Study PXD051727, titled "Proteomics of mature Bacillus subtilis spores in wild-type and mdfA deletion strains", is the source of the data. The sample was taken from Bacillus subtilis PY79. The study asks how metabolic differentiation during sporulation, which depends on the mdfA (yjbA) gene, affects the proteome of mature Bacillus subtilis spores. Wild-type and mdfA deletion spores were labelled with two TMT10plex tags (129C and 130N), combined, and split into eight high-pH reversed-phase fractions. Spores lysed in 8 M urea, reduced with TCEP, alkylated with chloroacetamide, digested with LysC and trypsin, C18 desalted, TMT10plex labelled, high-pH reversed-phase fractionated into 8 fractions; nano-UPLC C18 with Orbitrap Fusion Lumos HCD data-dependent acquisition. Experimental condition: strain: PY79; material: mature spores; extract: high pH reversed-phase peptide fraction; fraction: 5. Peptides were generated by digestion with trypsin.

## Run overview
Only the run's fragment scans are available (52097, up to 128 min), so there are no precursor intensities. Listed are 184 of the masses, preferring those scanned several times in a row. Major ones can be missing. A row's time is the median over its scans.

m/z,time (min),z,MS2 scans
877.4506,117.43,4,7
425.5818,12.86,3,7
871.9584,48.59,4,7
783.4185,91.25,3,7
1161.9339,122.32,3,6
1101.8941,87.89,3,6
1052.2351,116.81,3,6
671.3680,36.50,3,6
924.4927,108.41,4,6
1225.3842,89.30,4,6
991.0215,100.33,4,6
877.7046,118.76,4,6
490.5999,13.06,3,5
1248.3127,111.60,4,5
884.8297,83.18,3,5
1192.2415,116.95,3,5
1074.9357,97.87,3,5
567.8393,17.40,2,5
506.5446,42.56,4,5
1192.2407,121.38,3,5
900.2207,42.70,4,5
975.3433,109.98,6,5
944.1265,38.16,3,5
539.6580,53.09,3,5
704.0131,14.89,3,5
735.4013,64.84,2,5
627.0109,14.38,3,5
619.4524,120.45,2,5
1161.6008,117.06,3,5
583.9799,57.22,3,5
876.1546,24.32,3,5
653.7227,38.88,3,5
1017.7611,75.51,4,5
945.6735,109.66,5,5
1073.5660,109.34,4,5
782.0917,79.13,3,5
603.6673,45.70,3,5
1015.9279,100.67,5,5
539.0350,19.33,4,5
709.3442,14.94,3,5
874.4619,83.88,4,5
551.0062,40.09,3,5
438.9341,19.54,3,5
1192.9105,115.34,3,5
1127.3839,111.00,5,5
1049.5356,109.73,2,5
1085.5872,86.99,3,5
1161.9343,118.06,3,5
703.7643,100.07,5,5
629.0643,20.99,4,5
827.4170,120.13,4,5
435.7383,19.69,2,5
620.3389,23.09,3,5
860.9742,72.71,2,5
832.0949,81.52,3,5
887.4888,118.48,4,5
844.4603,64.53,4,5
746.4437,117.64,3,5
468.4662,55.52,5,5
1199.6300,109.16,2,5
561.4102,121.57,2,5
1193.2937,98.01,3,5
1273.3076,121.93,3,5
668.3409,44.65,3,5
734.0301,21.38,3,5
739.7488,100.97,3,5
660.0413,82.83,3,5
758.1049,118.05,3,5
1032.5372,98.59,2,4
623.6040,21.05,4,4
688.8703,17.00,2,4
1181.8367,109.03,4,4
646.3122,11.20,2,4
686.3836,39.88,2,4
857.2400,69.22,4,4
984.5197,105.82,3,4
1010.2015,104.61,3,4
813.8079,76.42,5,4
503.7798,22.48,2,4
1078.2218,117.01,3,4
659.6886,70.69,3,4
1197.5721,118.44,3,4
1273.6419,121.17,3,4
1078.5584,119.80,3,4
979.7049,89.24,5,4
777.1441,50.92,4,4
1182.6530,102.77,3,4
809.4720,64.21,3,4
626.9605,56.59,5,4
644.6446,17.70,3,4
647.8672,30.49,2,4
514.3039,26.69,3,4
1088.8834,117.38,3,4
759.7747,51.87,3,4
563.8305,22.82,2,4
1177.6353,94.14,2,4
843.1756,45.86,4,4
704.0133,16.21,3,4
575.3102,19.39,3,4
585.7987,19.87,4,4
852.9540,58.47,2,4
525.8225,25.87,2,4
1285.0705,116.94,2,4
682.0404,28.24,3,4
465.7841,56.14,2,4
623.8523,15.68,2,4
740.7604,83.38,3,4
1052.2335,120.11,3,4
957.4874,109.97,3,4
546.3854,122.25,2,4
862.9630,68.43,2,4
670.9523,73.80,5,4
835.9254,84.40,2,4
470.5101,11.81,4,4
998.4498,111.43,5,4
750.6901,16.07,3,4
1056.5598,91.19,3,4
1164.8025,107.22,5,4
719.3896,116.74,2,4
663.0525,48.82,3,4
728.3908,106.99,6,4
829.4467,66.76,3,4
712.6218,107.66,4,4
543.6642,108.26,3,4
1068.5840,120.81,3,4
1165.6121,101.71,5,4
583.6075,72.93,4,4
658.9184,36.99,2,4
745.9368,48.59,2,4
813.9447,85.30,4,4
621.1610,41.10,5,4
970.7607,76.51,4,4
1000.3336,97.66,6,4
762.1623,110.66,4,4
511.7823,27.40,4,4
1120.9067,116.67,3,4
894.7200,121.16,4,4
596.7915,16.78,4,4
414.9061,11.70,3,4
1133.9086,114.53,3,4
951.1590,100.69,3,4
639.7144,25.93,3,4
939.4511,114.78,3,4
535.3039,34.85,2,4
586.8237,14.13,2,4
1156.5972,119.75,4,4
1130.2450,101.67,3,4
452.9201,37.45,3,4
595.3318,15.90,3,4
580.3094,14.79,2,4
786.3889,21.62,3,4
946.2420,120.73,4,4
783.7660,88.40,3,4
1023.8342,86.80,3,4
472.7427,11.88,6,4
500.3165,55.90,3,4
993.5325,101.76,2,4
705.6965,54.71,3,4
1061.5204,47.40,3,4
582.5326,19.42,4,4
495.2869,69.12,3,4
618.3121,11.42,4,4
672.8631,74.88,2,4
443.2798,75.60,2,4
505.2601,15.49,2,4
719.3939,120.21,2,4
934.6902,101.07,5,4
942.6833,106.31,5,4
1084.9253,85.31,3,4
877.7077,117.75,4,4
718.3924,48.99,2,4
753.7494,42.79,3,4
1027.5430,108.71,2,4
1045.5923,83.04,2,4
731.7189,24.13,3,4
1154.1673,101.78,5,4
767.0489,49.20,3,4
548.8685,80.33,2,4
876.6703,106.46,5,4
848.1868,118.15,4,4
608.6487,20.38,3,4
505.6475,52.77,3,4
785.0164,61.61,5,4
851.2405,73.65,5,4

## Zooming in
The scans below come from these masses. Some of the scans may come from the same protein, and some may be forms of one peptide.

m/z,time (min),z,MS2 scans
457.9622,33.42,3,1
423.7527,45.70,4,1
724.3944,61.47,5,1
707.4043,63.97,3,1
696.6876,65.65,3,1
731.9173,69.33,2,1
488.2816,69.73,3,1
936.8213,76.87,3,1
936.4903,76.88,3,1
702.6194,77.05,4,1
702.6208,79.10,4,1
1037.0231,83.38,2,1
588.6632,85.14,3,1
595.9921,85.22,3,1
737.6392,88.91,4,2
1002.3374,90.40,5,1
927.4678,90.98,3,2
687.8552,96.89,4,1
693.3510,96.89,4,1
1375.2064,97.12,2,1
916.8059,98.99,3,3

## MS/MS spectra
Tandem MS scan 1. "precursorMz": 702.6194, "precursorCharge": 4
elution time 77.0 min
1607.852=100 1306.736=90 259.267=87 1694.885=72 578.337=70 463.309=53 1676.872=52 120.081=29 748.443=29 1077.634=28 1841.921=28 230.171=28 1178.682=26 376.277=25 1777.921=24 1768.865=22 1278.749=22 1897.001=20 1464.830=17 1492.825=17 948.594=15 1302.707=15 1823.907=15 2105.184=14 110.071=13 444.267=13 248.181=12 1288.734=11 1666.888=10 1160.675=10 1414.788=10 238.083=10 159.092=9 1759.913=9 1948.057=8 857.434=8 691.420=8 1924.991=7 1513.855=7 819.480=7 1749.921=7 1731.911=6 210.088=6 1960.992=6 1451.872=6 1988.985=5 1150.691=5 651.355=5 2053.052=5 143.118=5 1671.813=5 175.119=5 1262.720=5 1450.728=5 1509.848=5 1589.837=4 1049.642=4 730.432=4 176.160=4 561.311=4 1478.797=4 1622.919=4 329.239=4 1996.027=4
Interpreted peaks:
- y1, 376.277
- y2, 463.309
- y3, 578.337
- y4, 691.420
- y5, 748.443
- y6, 819.480
- b1, 329.239
- b2, 444.267
- b4, 948.594
- b5, 1077.634
- b6, 1178.682
- b7, 1306.736
- b8, 1492.825
- b9, 1607.852
- b10, 1694.885
- b11, 1841.921
- b12, 1988.985
- y3-NH3, 561.311
- y5-H2O, 730.432
- b6-H2O, 1160.675
- b7-H2O, 1288.734
- b9-H2O, 1589.837
- b10-H2O, 1676.872
- b11-CH4SO, 1777.921
- b11-H2O, 1823.907
- b12-CH4SO, 1924.991
- b13-CH4SO, 1996.027
- b14-CH4SO, 2053.052
- a5, 1049.642
- a6, 1150.691
- a7, 1278.749
- a8, 1464.830
- a10, 1666.888
- a12, 1960.992
- immonium F, 120.081
- immonium W, 159.092
- intact tag, 230.171
Peptide: [TMT6plex]-VDFK[TMT6plex]ETQWDSM[Oxidation]FAGLN[Deamidated]SK[TMT6plex] (0.99)

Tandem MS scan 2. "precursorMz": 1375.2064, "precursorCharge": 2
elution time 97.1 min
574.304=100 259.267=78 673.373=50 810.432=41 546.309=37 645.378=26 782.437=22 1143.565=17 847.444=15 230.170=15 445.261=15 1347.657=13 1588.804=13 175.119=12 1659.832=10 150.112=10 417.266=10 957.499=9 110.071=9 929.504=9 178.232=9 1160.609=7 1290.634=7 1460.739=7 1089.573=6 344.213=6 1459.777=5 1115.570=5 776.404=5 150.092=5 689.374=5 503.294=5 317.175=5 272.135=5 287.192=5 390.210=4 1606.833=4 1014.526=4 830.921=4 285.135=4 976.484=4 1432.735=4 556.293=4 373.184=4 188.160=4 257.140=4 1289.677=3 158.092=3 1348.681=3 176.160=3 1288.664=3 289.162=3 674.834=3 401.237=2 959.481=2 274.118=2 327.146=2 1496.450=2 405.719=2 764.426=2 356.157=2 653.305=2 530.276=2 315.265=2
Interpreted peaks:
- y1, 175.119
- y2, 289.162
- y3, 390.210
- y4, 503.294
- y5, 689.374
- y6, 776.404
- y7, 847.444
- y8, 976.484
- y9, 1089.573
- y10, 1160.609
- y11, 1288.664
- b1, 287.192
- b2, 344.213
- b3, 445.261
- b4, 574.304
- b5, 673.373
- b6, 810.432
- b7, 957.499
- b8, 1014.526
- b9, 1143.565
- b10, 1290.634
- b11, 1347.657
- b12, 1460.739
- b13, 1588.804
- b14, 1659.832
- y1-NH3, 158.092
- y2-NH3, 272.135
- y3-NH3, 373.184
- b4-H2O, 556.293
- a3, 417.266
- a4, 546.309
- a5, 645.378
- a6, 782.437
- a7, 929.504
- a9, 1115.570
- a12, 1432.735
- internal HF-CO, 257.140
- internal SW, 274.118
- internal HF, 285.135
- immonium H, 110.071
- intact tag, 230.170
- y11 isotope, 1289.677
Peptide: [TMT6plex]-GGTEVHFGEFGIQALEASWITNR picked at isotope +1 (0.99)

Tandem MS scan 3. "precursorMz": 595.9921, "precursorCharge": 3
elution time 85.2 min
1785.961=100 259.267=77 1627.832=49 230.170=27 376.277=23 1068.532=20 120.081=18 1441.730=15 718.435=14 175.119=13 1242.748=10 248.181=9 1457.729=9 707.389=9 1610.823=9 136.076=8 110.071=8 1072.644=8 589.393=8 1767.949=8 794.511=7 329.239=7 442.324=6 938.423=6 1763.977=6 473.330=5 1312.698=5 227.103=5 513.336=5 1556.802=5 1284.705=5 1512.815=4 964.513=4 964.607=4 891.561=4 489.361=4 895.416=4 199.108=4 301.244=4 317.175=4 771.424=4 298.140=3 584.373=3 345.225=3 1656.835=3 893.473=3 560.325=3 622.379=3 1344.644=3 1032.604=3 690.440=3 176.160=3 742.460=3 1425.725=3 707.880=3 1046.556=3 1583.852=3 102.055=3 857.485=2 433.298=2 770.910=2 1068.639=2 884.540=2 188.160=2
Interpreted peaks:
- y1, 175.119
- y3, 345.225
- y10, 1068.532
- y12, 1344.644
- y13, 1457.729
- b1, 329.239
- b2, 442.324
- b3, 589.393
- b4, 718.435
- b10, 1312.698
- b11, 1441.730
- y9-NH3, 938.423
- a1, 301.244
- a4, 690.440
- a10, 1284.705
- prec, 1785.961
- immonium E, 102.055
- immonium F, 120.081
- intact tag, 230.170
Peptide: [TMT6plex]-VLFEISGVSEEVAR + a sodium ion in place of a proton (+21.982 Da) (site open) (0.90)

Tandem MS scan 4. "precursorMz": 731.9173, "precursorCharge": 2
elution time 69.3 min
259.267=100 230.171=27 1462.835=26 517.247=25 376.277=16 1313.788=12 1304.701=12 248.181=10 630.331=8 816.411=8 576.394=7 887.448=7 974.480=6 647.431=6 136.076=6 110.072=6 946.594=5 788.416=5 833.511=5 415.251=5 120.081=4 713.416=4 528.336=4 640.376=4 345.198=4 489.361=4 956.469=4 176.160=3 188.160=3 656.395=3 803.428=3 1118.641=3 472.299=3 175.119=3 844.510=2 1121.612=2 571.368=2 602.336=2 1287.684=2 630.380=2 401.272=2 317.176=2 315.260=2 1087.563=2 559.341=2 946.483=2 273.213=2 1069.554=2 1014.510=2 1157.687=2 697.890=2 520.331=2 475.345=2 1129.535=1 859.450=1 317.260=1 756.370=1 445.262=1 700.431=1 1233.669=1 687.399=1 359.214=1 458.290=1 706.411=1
Interpreted peaks:
- y1, 376.277
- y2, 489.361
- y3, 576.394
- y4, 647.431
- y5, 833.511
- y6, 946.594
- y8, 1118.641
- b1, 345.198
- b3, 517.247
- b4, 630.331
- b5, 816.411
- b6, 887.448
- b7, 974.480
- b8, 1087.563
- b7-H2O, 956.469
- b8-H2O, 1069.554
- a4, 602.336
- a5, 788.416
- a6, 859.450
- a7, 946.483
- prec, 1462.835
- intact tag, 230.171
Peptide: [TMT6plex]-DGDLWASIK[TMT6plex] (0.99)

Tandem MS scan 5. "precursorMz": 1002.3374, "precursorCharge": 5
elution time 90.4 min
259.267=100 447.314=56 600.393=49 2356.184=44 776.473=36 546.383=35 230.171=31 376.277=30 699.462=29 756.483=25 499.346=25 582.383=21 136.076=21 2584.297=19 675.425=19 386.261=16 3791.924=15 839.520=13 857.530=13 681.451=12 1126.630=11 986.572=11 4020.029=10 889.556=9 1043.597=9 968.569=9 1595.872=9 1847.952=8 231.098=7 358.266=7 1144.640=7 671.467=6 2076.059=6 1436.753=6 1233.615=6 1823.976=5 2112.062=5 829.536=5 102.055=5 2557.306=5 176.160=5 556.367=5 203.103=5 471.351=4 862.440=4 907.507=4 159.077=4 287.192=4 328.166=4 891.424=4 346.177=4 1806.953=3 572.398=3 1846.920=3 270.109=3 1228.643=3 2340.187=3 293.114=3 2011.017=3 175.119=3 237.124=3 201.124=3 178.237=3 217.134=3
Interpreted peaks:
- y1, 376.277
- y2, 447.314
- y3, 546.383
- y4, 675.425
- y5, 776.473
- y6, 889.556
- y30 2+, 2076.059
- b1, 287.192
- b2, 386.261
- b3, 499.346
- b4, 600.393
- b5, 699.462
- b6, 756.483
- b7, 857.530
- b8, 986.572
- b9, 1043.597
- b10, 1144.640
- b12, 1436.753
- b28, 3791.924
- b30, 4020.029
- b4-H2O, 582.383
- b5-H2O, 681.451
- b7-H2O, 839.520
- b8-H2O, 968.569
- b10-H2O, 1126.630
- a2, 358.266
- a3, 471.351
- a4, 572.398
- a5, 671.467
- a7, 829.536
- internal GT, 159.077
- internal TV, 201.124
- internal TE-CO, 203.103
- internal TE, 231.098
- internal YE, 293.114
- internal PFT-H2O, 328.166
- internal PFT, 346.177
- immonium E, 102.055
- immonium Y, 136.076
- intact tag, 230.171
Peptide: [TMT6plex]-GVLTVGTEGTYEPFTYHDK[TMT6plex]DTDK[TMT6plex]LTGYDVEVITEVAK[TMT6plex] (0.99)

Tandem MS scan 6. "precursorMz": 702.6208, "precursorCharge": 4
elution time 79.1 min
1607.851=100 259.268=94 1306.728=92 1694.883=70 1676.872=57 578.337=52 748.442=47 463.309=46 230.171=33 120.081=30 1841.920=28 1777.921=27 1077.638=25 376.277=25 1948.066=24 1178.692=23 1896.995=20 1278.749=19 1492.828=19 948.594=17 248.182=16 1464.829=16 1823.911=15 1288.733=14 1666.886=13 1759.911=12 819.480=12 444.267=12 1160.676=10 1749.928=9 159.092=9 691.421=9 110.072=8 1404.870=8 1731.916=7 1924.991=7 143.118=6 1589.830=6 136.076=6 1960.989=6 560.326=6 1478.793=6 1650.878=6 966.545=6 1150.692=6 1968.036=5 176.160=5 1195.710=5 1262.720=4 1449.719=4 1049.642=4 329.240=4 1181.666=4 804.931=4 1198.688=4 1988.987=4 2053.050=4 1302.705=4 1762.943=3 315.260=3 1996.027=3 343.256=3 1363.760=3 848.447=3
Same precursor as scan 1, but 2 min later. Shared peaks include that scan's b11, b12, y1, y2, y3, y4, y5 and y6.
Interpreted peaks:
- y1, 376.277
- y2, 463.309
- y3, 578.337
- y4, 691.421
- y5, 748.442
- y6, 819.480
- y7, 966.545
- b1, 329.240
- b2, 444.267
- b4, 948.594
- b5, 1077.638
- b6, 1178.692
- b8, 1492.828
- b9, 1607.851
- b10, 1694.883
- b11, 1841.920
- b12, 1988.987
- y3-H2O, 560.326
- b6-H2O, 1160.676
- b7-H2O, 1288.733
- b9-H2O, 1589.830
- b10-H2O, 1676.872
- b11-CH4SO, 1777.921
- b11-H2O, 1823.911
- b12-CH4SO, 1924.991
- b13-CH4SO, 1996.027
- b14-CH4SO, 2053.050
- a5, 1049.642
- a6, 1150.692
- a8, 1464.829
- a10, 1666.886
- a12, 1960.989
- immonium F, 120.081
- immonium W, 159.092
- intact tag, 230.171
Peptide: [TMT6plex]-VDFK[TMT6plex]ETQWDSM[Oxidation]FAGLN[Deamidated]SK[TMT6plex] (0.99)

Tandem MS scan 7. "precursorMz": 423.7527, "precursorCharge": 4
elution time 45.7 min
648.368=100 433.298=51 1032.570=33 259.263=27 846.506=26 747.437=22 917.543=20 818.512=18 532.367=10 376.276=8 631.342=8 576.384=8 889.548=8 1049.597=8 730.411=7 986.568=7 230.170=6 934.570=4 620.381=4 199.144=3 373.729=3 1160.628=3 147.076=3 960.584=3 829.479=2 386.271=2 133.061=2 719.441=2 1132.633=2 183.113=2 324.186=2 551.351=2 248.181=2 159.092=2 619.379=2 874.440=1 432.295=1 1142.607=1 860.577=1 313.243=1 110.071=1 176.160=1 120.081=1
Interpreted peaks:
- y1, 376.276
- y2, 433.298
- y3, 532.367
- b1, 386.271
- b3, 648.368
- b4, 747.437
- b5, 846.506
- b6, 917.543
- b7, 1032.570
- b8, 1160.628
- b3-NH3, 631.342
- b4-NH3, 730.411
- b5-NH3, 829.479
- a4, 719.441
- a5, 818.512
- a6, 889.548
- a8, 1132.633
- internal VV, 199.144
- immonium F, 120.081
- intact tag, 230.170
Peptide: [TMT6plex]-RFDVVAN[Deamidated]QVGK[TMT6plex] (0.95)

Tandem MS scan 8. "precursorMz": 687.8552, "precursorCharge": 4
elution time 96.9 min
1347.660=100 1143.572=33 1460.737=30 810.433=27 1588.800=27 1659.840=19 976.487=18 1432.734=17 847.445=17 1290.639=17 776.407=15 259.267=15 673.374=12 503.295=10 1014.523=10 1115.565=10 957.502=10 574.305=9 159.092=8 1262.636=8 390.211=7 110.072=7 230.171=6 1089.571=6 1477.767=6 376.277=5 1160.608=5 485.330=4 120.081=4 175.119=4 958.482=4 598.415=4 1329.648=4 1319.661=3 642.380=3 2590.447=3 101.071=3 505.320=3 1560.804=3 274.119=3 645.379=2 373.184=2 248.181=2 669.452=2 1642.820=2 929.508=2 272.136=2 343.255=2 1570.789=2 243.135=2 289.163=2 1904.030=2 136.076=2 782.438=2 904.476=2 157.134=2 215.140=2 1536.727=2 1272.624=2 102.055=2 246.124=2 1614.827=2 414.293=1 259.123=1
Interpreted peaks:
- y1, 175.119
- y2, 289.163
- y3, 390.211
- y4, 503.295
- y6, 776.407
- y7, 847.445
- y8, 976.487
- y9, 1089.571
- y10, 1160.608
- b4, 574.305
- b5, 673.374
- b6, 810.433
- b7, 957.502
- b8, 1014.523
- b9, 1143.572
- b10, 1290.639
- b11, 1347.660
- b12, 1460.737
- b13, 1588.800
- b14, 1659.840
- y2-NH3, 272.136
- y3-NH3, 373.184
- y8-H2O, 958.482
- b10-H2O, 1272.624
- b11-H2O, 1329.648
- b13-H2O, 1570.789
- b14-NH3, 1642.820
- a5, 645.379
- a6, 782.438
- a7, 929.508
- a9, 1115.565
- a10, 1262.636
- a11, 1319.661
- a13, 1560.804
- internal IT, 215.140
- internal LE, 243.135
- internal SW-CO, 246.124
- internal SW, 274.119
- immonium Q, 101.071
- immonium E, 102.055
- immonium H, 110.072
- immonium F, 120.081
- immonium W, 159.092
- intact tag, 230.171
Peptide: [TMT6plex]-GGTEVHFGEFGIQALEASWITNR (0.99)

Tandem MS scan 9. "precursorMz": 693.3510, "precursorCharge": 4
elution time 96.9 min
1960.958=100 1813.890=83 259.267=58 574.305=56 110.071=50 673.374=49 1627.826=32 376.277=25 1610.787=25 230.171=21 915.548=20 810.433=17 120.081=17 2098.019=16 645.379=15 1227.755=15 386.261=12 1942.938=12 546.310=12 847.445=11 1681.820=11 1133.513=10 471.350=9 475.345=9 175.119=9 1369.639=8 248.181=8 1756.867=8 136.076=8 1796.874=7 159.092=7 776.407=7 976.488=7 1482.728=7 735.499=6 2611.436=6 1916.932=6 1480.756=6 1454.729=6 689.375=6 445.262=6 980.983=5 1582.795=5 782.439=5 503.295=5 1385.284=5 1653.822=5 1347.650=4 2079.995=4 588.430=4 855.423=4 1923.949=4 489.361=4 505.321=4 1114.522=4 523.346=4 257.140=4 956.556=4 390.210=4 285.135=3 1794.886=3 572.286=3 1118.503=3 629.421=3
Interpreted peaks: -
Peptide: unknown

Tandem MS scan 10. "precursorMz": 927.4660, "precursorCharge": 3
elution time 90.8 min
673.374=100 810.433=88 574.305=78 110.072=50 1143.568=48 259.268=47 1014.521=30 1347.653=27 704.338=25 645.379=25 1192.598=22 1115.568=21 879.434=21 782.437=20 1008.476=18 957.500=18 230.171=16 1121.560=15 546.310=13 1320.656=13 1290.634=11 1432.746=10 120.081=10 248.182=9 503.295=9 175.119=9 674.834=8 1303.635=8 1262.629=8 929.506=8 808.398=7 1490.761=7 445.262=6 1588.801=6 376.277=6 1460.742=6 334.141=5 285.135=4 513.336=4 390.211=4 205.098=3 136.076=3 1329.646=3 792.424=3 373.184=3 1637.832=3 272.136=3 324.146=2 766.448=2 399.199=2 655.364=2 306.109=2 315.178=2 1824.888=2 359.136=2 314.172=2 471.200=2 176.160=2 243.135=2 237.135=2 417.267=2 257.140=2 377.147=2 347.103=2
Relative to scan 8, the neutral mass is about 31.98 Da heavier. Shared peaks include that scan's b9, b10, b11, b12, b13, y1, y3 and y4. Shifted by that mass: scan 8's y6 to 808.398, y7 to 879.434, y8 to 1008.476, y9 to 1121.560, y10 to 1192.598.
Interpreted peaks:
- y1, 175.119
- y3, 390.211
- y4, 503.295
- y6, 808.398
- y7, 879.434
- y8, 1008.476
- y9, 1121.560
- y10, 1192.598
- y11, 1320.656
- y13, 1490.761
- y14, 1637.832
- b3, 445.262
- b4, 574.305
- b5, 673.374
- b6, 810.433
- b7, 957.500
- b8, 1014.521
- b9, 1143.568
- b10, 1290.634
- b11, 1347.653
- b12, 1460.742
- b13, 1588.801
- b22 2+, 1303.635
- y2-NH3, 272.136
- y3-NH3, 373.184
- y5-NH3, 704.338
- b5-H2O, 655.364
- b6-H2O, 792.424
- b11-H2O, 1329.646
- a3, 417.267
- a4, 546.310
- a5, 645.379
- a6, 782.437
- a7, 929.506
- a9, 1115.568
- a12, 1432.746
- internal FG, 205.098
- internal VH, 237.135
- internal LE, 243.135
- internal HF-CO, 257.140
- internal HF, 285.135
- internal SW[Dioxidation], 306.109
- internal ALE, 314.172
- internal FGE, 334.141
- internal ASW[Dioxidation]-H2O, 359.136
- internal ASW[Dioxidation], 377.147
- internal HFGE, 471.200
- immonium H, 110.072
- immonium F, 120.081
- intact tag, 230.171
Peptide: [TMT6plex]-GGTEVHFGEFGIQALEASW[Dioxidation]ITNR (0.90)

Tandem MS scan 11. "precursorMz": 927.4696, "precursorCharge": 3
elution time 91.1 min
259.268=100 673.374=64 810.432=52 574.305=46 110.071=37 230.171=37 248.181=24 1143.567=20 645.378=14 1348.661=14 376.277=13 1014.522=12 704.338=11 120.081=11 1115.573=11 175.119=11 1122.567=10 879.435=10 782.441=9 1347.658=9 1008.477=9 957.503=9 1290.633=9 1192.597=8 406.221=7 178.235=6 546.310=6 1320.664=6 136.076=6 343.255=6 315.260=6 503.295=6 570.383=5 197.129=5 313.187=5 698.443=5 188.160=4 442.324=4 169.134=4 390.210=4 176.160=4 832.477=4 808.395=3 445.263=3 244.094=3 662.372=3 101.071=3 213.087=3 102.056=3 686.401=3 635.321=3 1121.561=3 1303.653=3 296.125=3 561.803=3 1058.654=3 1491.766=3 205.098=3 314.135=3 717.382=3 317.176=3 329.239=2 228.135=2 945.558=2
The same precursor as scan 10 and at about the same time. The peaks in common include scan 10's y3, y4, y6, y7, y8, y9, y10 and y11.
Interpreted peaks:
- y1, 175.119
- y3, 390.210
- y4, 503.295
- y6, 808.395
- y7, 879.435
- y8, 1008.477
- y9, 1121.561
- y10, 1192.597
- y11, 1320.664
- y12 2+, 717.382
- b3, 445.263
- b4, 574.305
- b5, 673.374
- b6, 810.432
- b7, 957.503
- b8, 1014.522
- b9, 1143.567
- b10, 1290.633
- b11, 1347.658
- b22 2+, 1303.653
- y5-NH3, 704.338
- a4, 546.310
- a5, 645.378
- a6, 782.441
- a9, 1115.573
- internal FG, 205.098
- internal IQA, 313.187
- immonium Q, 101.071
- immonium E, 102.056
- immonium H, 110.071
- immonium F, 120.081
- intact tag, 230.171
- b11 isotope, 1348.661
Peptide: [TMT6plex]-GGTEVHFGEFGIQALEASW[Dioxidation]ITNR (0.90)

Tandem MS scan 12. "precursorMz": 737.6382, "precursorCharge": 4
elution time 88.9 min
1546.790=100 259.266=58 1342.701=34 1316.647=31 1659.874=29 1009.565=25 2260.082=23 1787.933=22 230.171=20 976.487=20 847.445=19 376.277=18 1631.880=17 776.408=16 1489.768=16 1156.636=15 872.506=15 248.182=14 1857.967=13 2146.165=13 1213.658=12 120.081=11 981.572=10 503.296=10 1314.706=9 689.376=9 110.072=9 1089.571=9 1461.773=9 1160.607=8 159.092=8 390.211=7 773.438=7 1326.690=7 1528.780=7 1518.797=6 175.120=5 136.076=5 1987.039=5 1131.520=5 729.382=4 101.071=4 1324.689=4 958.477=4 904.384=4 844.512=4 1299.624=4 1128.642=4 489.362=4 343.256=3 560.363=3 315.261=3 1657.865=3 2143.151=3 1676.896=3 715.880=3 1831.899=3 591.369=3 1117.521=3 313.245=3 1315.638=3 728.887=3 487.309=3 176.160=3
Relative to scan 8, the neutral mass is about 199.13 Da heavier. The peaks in common include scan 8's y1, y3, y4, y6, y7, y8, y9 and y10. Moved by the same mass: scan 8's b4 to 773.438 (b6 here), b5 to 872.506 (b7 here), b6 to 1009.565 (b8 here), b7 to 1156.636 (b9 here), b8 to 1213.658 (b10 here).
Interpreted peaks:
- y1, 175.120
- y3, 390.211
- y4, 503.296
- y5, 689.376
- y6, 776.408
- y7, 847.445
- y8, 976.487
- y9, 1089.571
- y10, 1160.607
- b6, 773.438
- b7, 872.506
- b8, 1009.565
- b9, 1156.636
- b10, 1213.658
- b11, 1342.701
- b12, 1489.768
- b13, 1546.790
- b14, 1659.874
- b15, 1787.933
- y8-H2O, 958.477
- b11-H2O, 1324.689
- b13-H2O, 1528.780
- a7, 844.512
- a8, 981.572
- a9, 1128.642
- a11, 1314.706
- a12, 1461.773
- a13, 1518.797
- a14, 1631.880
- immonium Q, 101.071
- immonium H, 110.072
- immonium F, 120.081
- immonium W, 159.092
- intact tag, 230.171
Peptide: AK[TMT6plex]GGTEVHFGEFGIQALEASWITNR (0.99)

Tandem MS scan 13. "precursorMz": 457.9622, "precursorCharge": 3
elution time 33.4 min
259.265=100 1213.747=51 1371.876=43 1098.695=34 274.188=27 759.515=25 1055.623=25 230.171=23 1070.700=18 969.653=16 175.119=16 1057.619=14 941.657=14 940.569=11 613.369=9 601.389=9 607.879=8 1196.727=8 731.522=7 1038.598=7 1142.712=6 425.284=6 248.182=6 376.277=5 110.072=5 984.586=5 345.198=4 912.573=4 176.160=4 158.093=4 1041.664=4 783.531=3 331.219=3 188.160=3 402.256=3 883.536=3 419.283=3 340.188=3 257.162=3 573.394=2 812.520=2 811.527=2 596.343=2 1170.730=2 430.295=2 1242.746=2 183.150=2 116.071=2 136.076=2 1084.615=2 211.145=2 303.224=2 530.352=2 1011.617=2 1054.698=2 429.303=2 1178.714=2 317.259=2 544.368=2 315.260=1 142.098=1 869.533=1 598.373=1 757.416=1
Interpreted peaks:
- y1, 175.119
- y2, 274.188
- y5, 613.369
- y7, 1041.664
- b1, 331.219
- b2, 402.256
- b3, 759.515
- b5, 969.653
- b6, 1098.695
- y1-NH3, 158.093
- y2-NH3, 257.162
- y5-NH3, 596.343
- a1, 303.224
- a3, 731.522
- a5, 941.657
- a6, 1070.700
- prec, 1371.876
- internal PLE, 340.188
- intact tag, 230.171
Peptide: [TMT6plex]-TAK[TMT6plex]PLEVR (0.99)

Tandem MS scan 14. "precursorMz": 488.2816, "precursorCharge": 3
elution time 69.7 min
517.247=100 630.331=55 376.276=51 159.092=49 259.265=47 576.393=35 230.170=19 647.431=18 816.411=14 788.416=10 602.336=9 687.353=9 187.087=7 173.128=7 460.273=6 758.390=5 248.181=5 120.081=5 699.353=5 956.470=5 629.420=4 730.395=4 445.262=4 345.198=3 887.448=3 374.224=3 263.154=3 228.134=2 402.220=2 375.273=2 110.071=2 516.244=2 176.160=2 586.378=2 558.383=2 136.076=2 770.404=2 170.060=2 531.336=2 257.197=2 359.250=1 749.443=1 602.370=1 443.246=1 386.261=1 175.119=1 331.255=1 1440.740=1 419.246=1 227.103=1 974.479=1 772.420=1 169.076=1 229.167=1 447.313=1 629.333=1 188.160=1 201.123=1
Same neutral mass as scan 4, at another charge and at about the same time. The peaks in common include that scan's b3, b4, b5, b6, b7, y1, y3 and y4.
Interpreted peaks:
- y1, 376.276
- y3, 576.393
- y4, 647.431
- b1, 345.198
- b2, 402.220
- b3, 517.247
- b4, 630.331
- b5, 816.411
- b6, 887.448
- b7, 974.479
- y1-NH3, 359.250
- y3-H2O, 558.383
- y4-H2O, 629.420
- b7-H2O, 956.470
- a2, 374.224
- a4, 602.336
- a5, 788.416
- internal SI-CO, 173.128
- internal SI, 201.123
- immonium W, 159.092
- intact tag, 230.170
Peptide: [TMT6plex]-DGDLWASIK[TMT6plex] (0.99)

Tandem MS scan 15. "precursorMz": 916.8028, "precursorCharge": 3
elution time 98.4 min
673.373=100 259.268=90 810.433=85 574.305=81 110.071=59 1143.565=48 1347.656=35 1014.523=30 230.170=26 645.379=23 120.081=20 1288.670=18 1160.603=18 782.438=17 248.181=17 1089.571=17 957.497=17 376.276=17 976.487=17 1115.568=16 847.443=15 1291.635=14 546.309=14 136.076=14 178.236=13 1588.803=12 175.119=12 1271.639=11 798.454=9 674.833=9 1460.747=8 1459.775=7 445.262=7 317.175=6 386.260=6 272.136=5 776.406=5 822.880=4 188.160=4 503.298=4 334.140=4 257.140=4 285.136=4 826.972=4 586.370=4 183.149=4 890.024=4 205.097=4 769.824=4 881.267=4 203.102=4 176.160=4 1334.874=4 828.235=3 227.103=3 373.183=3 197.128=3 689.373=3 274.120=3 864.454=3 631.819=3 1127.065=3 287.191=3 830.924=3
The same neutral mass as scan 8, in a different charge state, but 2 min later. The peaks in common include that scan's b13, y1, y4, y6, y7, y8, y9 and y10.
Interpreted peaks:
- y1, 175.119
- y4, 503.298
- y5, 689.373
- y6, 776.406
- y7, 847.443
- y8, 976.487
- y9, 1089.571
- y10, 1160.603
- y11, 1288.670
- b1, 287.191
- b3, 445.262
- b4, 574.305
- b5, 673.373
- b6, 810.433
- b7, 957.497
- b8, 1014.523
- b9, 1143.565
- b11, 1347.656
- b12, 1460.747
- b13, 1588.803
- y2-NH3, 272.136
- y3-NH3, 373.183
- y11-NH3, 1271.639
- a4, 546.309
- a5, 645.379
- a6, 782.438
- a9, 1115.568
- internal FG, 205.097
- internal HF-CO, 257.140
- internal SW, 274.120
- internal HF, 285.136
- internal FGE, 334.140
- immonium H, 110.071
- immonium F, 120.081
- intact tag, 230.170
Peptide: [TMT6plex]-GGTEVHFGEFGIQALEASWITNR (0.99)

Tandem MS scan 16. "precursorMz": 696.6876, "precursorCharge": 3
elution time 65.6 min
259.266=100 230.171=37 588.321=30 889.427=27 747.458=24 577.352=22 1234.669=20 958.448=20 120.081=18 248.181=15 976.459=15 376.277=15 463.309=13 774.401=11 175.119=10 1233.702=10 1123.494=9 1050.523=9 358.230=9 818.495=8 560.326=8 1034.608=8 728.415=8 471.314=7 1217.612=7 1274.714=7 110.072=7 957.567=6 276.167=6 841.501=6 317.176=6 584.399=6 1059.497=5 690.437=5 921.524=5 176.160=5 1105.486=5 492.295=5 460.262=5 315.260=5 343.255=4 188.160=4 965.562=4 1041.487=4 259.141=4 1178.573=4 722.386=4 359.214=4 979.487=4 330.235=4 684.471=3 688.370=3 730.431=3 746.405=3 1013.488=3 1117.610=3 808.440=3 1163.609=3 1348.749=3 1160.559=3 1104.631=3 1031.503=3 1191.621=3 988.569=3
Interpreted peaks:
- y1, 376.277
- y2, 463.309
- y3, 577.352
- y4, 690.437
- y5, 747.458
- y6, 818.495
- y7, 965.562
- b1, 359.214
- b2, 460.262
- b3, 588.321
- b4, 774.401
- b5, 889.427
- b6, 976.459
- b7, 1123.494
- y5-NH3, 730.431
- b6-H2O, 958.448
- b7-CH4SO, 1059.497
- b7-H2O, 1105.486
- a3, 560.326
- a4, 746.405
- immonium F, 120.081
- intact tag, 230.171
Peptide: [TMT6plex]-ETQWDSM[Oxidation]FAGLNSK[TMT6plex] (0.99)

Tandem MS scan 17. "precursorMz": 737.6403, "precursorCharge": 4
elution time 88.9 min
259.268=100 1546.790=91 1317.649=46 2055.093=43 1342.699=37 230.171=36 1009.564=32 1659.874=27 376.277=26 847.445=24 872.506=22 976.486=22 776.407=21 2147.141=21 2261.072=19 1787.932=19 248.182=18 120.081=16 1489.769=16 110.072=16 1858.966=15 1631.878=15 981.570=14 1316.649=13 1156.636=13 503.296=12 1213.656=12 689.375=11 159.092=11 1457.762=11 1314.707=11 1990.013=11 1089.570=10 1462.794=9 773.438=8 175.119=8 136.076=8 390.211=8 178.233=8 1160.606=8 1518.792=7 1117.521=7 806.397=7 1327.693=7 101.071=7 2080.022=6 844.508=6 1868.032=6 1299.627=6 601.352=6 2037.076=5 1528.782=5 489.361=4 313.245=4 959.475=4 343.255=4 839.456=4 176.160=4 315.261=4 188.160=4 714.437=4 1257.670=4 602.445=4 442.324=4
Same precursor as scan 12 and at about the same time. The peaks in common include scan 12's y3, y4, y5, y6, y7, y8, y9 and y10.
Interpreted peaks:
- y1, 175.119
- y3, 390.211
- y4, 503.296
- y5, 689.375
- y6, 776.407
- y7, 847.445
- y8, 976.486
- y9, 1089.570
- y10, 1160.606
- b6, 773.438
- b7, 872.506
- b8, 1009.564
- b9, 1156.636
- b10, 1213.656
- b11, 1342.699
- b12, 1489.769
- b13, 1546.790
- b14, 1659.874
- b15, 1787.932
- b16, 1858.966
- b13-H2O, 1528.782
- a7, 844.508
- a8, 981.570
- a11, 1314.707
- a13, 1518.792
- a14, 1631.878
- immonium Q, 101.071
- immonium H, 110.072
- immonium F, 120.081
- immonium W, 159.092
- intact tag, 230.171
Peptide: AK[TMT6plex]GGTEVHFGEFGIQALEASWITNR (0.99)

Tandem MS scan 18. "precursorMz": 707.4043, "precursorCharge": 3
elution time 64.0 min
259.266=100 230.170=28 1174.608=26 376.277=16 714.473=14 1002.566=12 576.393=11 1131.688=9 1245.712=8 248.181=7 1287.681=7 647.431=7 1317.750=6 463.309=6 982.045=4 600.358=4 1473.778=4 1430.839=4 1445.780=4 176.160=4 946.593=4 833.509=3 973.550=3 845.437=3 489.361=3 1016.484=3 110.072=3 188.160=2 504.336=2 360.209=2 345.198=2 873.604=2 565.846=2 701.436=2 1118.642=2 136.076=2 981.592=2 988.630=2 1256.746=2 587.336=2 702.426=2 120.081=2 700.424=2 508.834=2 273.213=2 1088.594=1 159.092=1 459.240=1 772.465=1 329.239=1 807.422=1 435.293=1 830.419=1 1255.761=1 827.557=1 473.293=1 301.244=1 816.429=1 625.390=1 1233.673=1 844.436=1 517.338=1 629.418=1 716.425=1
Relative to scan 14, this peptide measures about 657.37 Da heavier. Recurring here: scan 14's b1, y1, y3 and y4. Moved by the same mass: scan 14's b3 to 1174.608 (b7 here), b5 to 1473.778 (b9 here).
Interpreted peaks:
- y1, 376.277
- y2, 489.361
- y3, 576.393
- y4, 647.431
- y5, 833.509
- y6, 946.593
- y8, 1118.642
- y9, 1233.673
- b1, 345.198
- b2, 459.240
- b5, 1002.566
- b7, 1174.608
- b9, 1473.778
- b11 2+, 816.429
- y4-H2O, 629.418
- b11-H2O 2+, 807.422
- a9, 1445.780
- immonium W, 159.092
- intact tag, 230.170
Peptide: [TMT6plex]-DNAK[TMT6plex]DGDLWASIK[TMT6plex] (0.99)

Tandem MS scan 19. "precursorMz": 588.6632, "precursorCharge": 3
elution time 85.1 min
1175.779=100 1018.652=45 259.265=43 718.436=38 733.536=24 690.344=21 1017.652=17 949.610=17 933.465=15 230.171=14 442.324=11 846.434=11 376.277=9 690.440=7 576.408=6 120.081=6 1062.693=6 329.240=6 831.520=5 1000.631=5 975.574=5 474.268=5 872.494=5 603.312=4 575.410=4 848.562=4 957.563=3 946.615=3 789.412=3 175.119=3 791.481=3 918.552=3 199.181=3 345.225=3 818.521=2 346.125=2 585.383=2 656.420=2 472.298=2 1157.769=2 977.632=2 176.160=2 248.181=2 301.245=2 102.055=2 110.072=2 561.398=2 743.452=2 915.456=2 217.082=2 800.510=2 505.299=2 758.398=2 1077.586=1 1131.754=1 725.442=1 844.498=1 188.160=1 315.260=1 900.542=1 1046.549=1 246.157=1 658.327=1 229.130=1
Relative to scan 3, this peptide measures about 21.99 Da lighter. Shared peaks include scan 3's b1, b2, b4, y1 and y3. Moved by the same mass: scan 3's y10 to 1046.549.
Interpreted peaks:
- y1, 175.119
- y2, 246.157
- y3, 345.225
- y4, 474.268
- y5, 603.312
- y6, 690.344
- y7, 789.412
- y8, 846.434
- y9, 933.465
- y10, 1046.549
- b1, 329.240
- b2, 442.324
- b4, 718.436
- b5, 831.520
- b6, 918.552
- b7, 975.574
- y2-NH3, 229.130
- y9-H2O, 915.456
- b6-H2O, 900.542
- b7-H2O, 957.563
- a1, 301.245
- a3, 561.398
- a4, 690.440
- internal SEE, 346.125
- immonium E, 102.055
- immonium F, 120.081
- intact tag, 230.171
Peptide: [TMT6plex]-VLFEISGVSEEVAR (0.99)

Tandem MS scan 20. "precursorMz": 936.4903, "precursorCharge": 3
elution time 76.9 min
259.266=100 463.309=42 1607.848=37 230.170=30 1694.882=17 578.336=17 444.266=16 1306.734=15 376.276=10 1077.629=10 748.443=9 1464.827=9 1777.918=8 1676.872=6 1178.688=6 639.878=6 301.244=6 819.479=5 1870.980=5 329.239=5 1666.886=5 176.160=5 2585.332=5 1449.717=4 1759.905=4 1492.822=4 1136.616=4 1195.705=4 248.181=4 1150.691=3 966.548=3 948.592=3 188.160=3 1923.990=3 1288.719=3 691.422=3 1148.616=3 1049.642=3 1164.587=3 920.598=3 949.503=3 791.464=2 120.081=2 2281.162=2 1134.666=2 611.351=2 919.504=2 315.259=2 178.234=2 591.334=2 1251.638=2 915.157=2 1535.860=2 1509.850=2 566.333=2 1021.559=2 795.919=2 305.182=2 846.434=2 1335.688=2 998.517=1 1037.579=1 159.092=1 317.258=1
Same neutral mass as scan 1, in a different charge state and at about the same time. The peaks in common include that scan's b9, b10, y1, y2, y3, y4, y5 and y6.
Interpreted peaks:
- y1, 376.276
- y2, 463.309
- y3, 578.336
- y4, 691.422
- y5, 748.443
- y6, 819.479
- y7, 966.548
- b1, 329.239
- b2, 444.266
- b3, 591.334
- b4, 948.592
- b5, 1077.629
- b6, 1178.688
- b7, 1306.734
- b8, 1492.822
- b9, 1607.848
- b10, 1694.882
- y9-CH4SO, 1136.616
- y10-CH4SO, 1251.638
- b9-NH3 2+, 795.919
- b10-H2O, 1676.872
- b11-CH4SO, 1777.918
- b16-CH4SO, 2281.162
- a1, 301.244
- a4, 920.598
- a5, 1049.642
- a6, 1150.691
- a8, 1464.827
- a10, 1666.886
- prec-CH4SO 3+, 915.157
- immonium F, 120.081
- immonium W, 159.092
- intact tag, 230.170
Peptide: [TMT6plex]-VDFK[TMT6plex]ETQWDSM[Oxidation]FAGLN[Deamidated]SK[TMT6plex] (0.99)

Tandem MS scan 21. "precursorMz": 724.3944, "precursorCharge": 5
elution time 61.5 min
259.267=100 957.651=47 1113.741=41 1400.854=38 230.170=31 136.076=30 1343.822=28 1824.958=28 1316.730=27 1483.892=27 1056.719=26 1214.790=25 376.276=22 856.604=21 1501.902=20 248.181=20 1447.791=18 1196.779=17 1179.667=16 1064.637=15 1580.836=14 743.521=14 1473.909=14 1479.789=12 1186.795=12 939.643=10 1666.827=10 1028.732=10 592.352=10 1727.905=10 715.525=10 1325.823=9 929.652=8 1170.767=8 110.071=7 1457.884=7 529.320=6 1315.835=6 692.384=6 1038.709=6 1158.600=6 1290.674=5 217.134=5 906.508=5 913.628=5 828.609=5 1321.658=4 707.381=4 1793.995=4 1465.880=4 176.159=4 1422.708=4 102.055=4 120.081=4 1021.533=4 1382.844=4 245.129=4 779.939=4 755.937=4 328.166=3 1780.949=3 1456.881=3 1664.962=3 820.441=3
Interpreted peaks:
- y1, 376.276
- y3, 592.352
- y4, 707.381
- y5, 1064.637
- y6, 1179.667
- y7, 1316.730
- y8, 1479.789
- y9, 1580.836
- y10, 1727.905
- y11, 1824.958
- b3, 743.521
- b4, 856.604
- b5, 957.651
- b6, 1056.719
- b7, 1113.741
- b8, 1214.790
- b9, 1343.822
- b10, 1400.854
- b11, 1501.902
- b12, 1664.962
- b13, 1793.995
- b5-H2O, 939.643
- b6-H2O, 1038.709
- b8-H2O, 1196.779
- b9-H2O, 1325.823
- b10-H2O, 1382.844
- b11-H2O, 1483.892
- b20-NH3 2+, 1447.791
- a3, 715.525
- a4, 828.609
- a5, 929.652
- a6, 1028.732
- a8, 1186.795
- a9, 1315.835
- a11, 1473.909
- internal PF-CO, 217.134
- internal PF, 245.129
- immonium E, 102.055
- immonium H, 110.071
- immonium F, 120.081
- immonium Y, 136.076
- intact tag, 230.170
Peptide: [TMT6plex]-K[TMT6plex]GVLTVGTEGTYEPFTYHDK[TMT6plex]DTDK[TMT6plex] (0.99)

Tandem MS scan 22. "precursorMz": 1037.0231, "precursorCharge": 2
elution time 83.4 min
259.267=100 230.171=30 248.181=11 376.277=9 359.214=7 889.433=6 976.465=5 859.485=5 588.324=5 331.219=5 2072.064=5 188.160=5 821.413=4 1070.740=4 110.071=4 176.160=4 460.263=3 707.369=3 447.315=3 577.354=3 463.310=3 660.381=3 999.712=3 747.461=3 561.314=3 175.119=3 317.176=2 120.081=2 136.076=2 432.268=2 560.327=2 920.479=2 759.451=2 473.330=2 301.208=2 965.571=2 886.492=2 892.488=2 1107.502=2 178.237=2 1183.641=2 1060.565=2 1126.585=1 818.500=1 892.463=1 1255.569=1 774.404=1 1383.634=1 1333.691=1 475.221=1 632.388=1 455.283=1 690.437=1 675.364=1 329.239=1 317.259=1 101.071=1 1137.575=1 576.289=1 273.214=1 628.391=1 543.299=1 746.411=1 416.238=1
Interpreted peaks:
- y1, 376.277
- y2, 463.310
- y3, 577.354
- y4, 690.437
- y5, 747.461
- y6, 818.500
- y7, 965.571
- y9, 1183.641
- b1, 359.214
- b2, 460.263
- b3, 588.324
- b4, 774.404
- b5, 889.433
- b6, 976.465
- b7, 1107.502
- a1, 331.219
- a2, 432.268
- a3, 560.327
- a4, 746.411
- prec, 2072.064
- immonium Q, 101.071
- immonium F, 120.081
- intact tag, 230.171
Peptide: [TMT6plex]-ETQWDSMFAGLNSK[TMT6plex] picked at isotope +1 (0.90)

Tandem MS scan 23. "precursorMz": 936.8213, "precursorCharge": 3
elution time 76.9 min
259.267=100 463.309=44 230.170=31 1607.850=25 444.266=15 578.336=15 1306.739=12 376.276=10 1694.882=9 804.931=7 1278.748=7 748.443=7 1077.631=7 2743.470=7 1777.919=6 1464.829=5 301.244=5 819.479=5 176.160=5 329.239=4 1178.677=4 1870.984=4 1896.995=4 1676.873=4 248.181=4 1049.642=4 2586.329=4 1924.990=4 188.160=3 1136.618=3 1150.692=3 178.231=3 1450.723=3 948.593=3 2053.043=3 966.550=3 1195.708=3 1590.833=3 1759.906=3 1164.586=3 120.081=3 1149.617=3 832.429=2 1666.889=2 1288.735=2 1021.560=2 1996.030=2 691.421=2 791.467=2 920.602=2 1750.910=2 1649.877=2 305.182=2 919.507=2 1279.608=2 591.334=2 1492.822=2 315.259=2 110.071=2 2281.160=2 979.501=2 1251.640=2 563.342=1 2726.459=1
Interpreted peaks:
- y1, 376.276
- y2, 463.309
- y3, 578.336
- y4, 691.421
- y5, 748.443
- y6, 819.479
- y7, 966.550
- b1, 329.239
- b2, 444.266
- b3, 591.334
- b4, 948.593
- b5, 1077.631
- b6, 1178.677
- b7, 1306.739
- b8, 1492.822
- b9, 1607.850
- b10, 1694.882
- y9-CH4SO, 1136.618
- y10-CH4SO, 1251.640
- b7-H2O, 1288.735
- b9-NH3, 1590.833
- b10-H2O, 1676.873
- b11-CH4SO, 1777.919
- b12-CH4SO, 1924.990
- b13-CH4SO, 1996.030
- b14-CH4SO, 2053.043
- b16-CH4SO, 2281.160
- a1, 301.244
- a3, 563.342
- a4, 920.602
- a5, 1049.642
- a6, 1150.692
- a7, 1278.748
- a8, 1464.829
- a10, 1666.889
- immonium F, 120.081
- intact tag, 230.170
Peptide: [TMT6plex]-VDFK[TMT6plex]ETQWDSM[Oxidation]FAGLN[Deamidated]SK[TMT6plex] picked at isotope +1 (0.90)

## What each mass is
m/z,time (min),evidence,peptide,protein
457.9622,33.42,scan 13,[TMT6plex]-TAK[TMT6plex]PLEVR,rplP
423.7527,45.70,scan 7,[TMT6plex]-RFDVVAN[Deamidated]QVGK[TMT6plex],tcyA
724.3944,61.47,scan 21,[TMT6plex]-K[TMT6plex]GVLTVGTEGTYEPFTYHDK[TMT6plex]DTDK[TMT6plex],tcyA
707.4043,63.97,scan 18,[TMT6plex]-DNAK[TMT6plex]DGDLWASIK[TMT6plex],tcyA
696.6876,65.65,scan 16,[TMT6plex]-ETQWDSM[Oxidation]FAGLNSK[TMT6plex],tcyA
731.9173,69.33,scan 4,[TMT6plex]-DGDLWASIK[TMT6plex],tcyA
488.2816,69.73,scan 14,[TMT6plex]-DGDLWASIK[TMT6plex],tcyA
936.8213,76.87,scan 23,[TMT6plex]-VDFK[TMT6plex]ETQWDSM[Oxidation]FAGLN[Deamidated]SK[TMT6plex] picked at isotope +1,tcyA
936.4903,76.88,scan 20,[TMT6plex]-VDFK[TMT6plex]ETQWDSM[Oxidation]FAGLN[Deamidated]SK[TMT6plex],tcyA
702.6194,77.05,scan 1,[TMT6plex]-VDFK[TMT6plex]ETQWDSM[Oxidation]FAGLN[Deamidated]SK[TMT6plex],tcyA
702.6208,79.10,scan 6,[TMT6plex]-VDFK[TMT6plex]ETQWDSM[Oxidation]FAGLN[Deamidated]SK[TMT6plex],tcyA
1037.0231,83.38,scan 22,[TMT6plex]-ETQWDSMFAGLNSK[TMT6plex] picked at isotope +1,tcyA
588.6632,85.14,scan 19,[TMT6plex]-VLFEISGVSEEVAR,rplP
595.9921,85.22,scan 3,"[TMT6plex]-VLFEISGVSEEVAR and a sodium ion in place of a proton (+21.982 Da), position not fixed by the fragments",rplP
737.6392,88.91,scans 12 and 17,AK[TMT6plex]GGTEVHFGEFGIQALEASWITNR,rplP
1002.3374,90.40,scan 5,[TMT6plex]-GVLTVGTEGTYEPFTYHDK[TMT6plex]DTDK[TMT6plex]LTGYDVEVITEVAK[TMT6plex],tcyA
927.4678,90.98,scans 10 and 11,[TMT6plex]-GGTEVHFGEFGIQALEASW[Dioxidation]ITNR,rplP
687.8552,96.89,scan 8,[TMT6plex]-GGTEVHFGEFGIQALEASWITNR,rplP
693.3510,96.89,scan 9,no label,-
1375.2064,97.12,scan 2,[TMT6plex]-GGTEVHFGEFGIQALEASWITNR picked at isotope +1,rplP
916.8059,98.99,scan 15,[TMT6plex]-GGTEVHFGEFGIQALEASWITNR,rplP

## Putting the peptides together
- Scans 1, 4, 5, 6, 7, 14, 16, 18, 20, 21, 22 and 23: 7 peptides of L-cystine-binding protein TcyA (tcyA, P42199). These scans cover residues 30-42, 44-81 and 87-115 of its 268 residues.
- Scans 2, 3, 8, 10, 11, 12, 13, 15, 17 and 19: 4 peptides of Large ribosomal subunit protein uL16 (rplP, P14577). These scans cover residues 21-45, 75-82 and 102-115 of its 144 residues.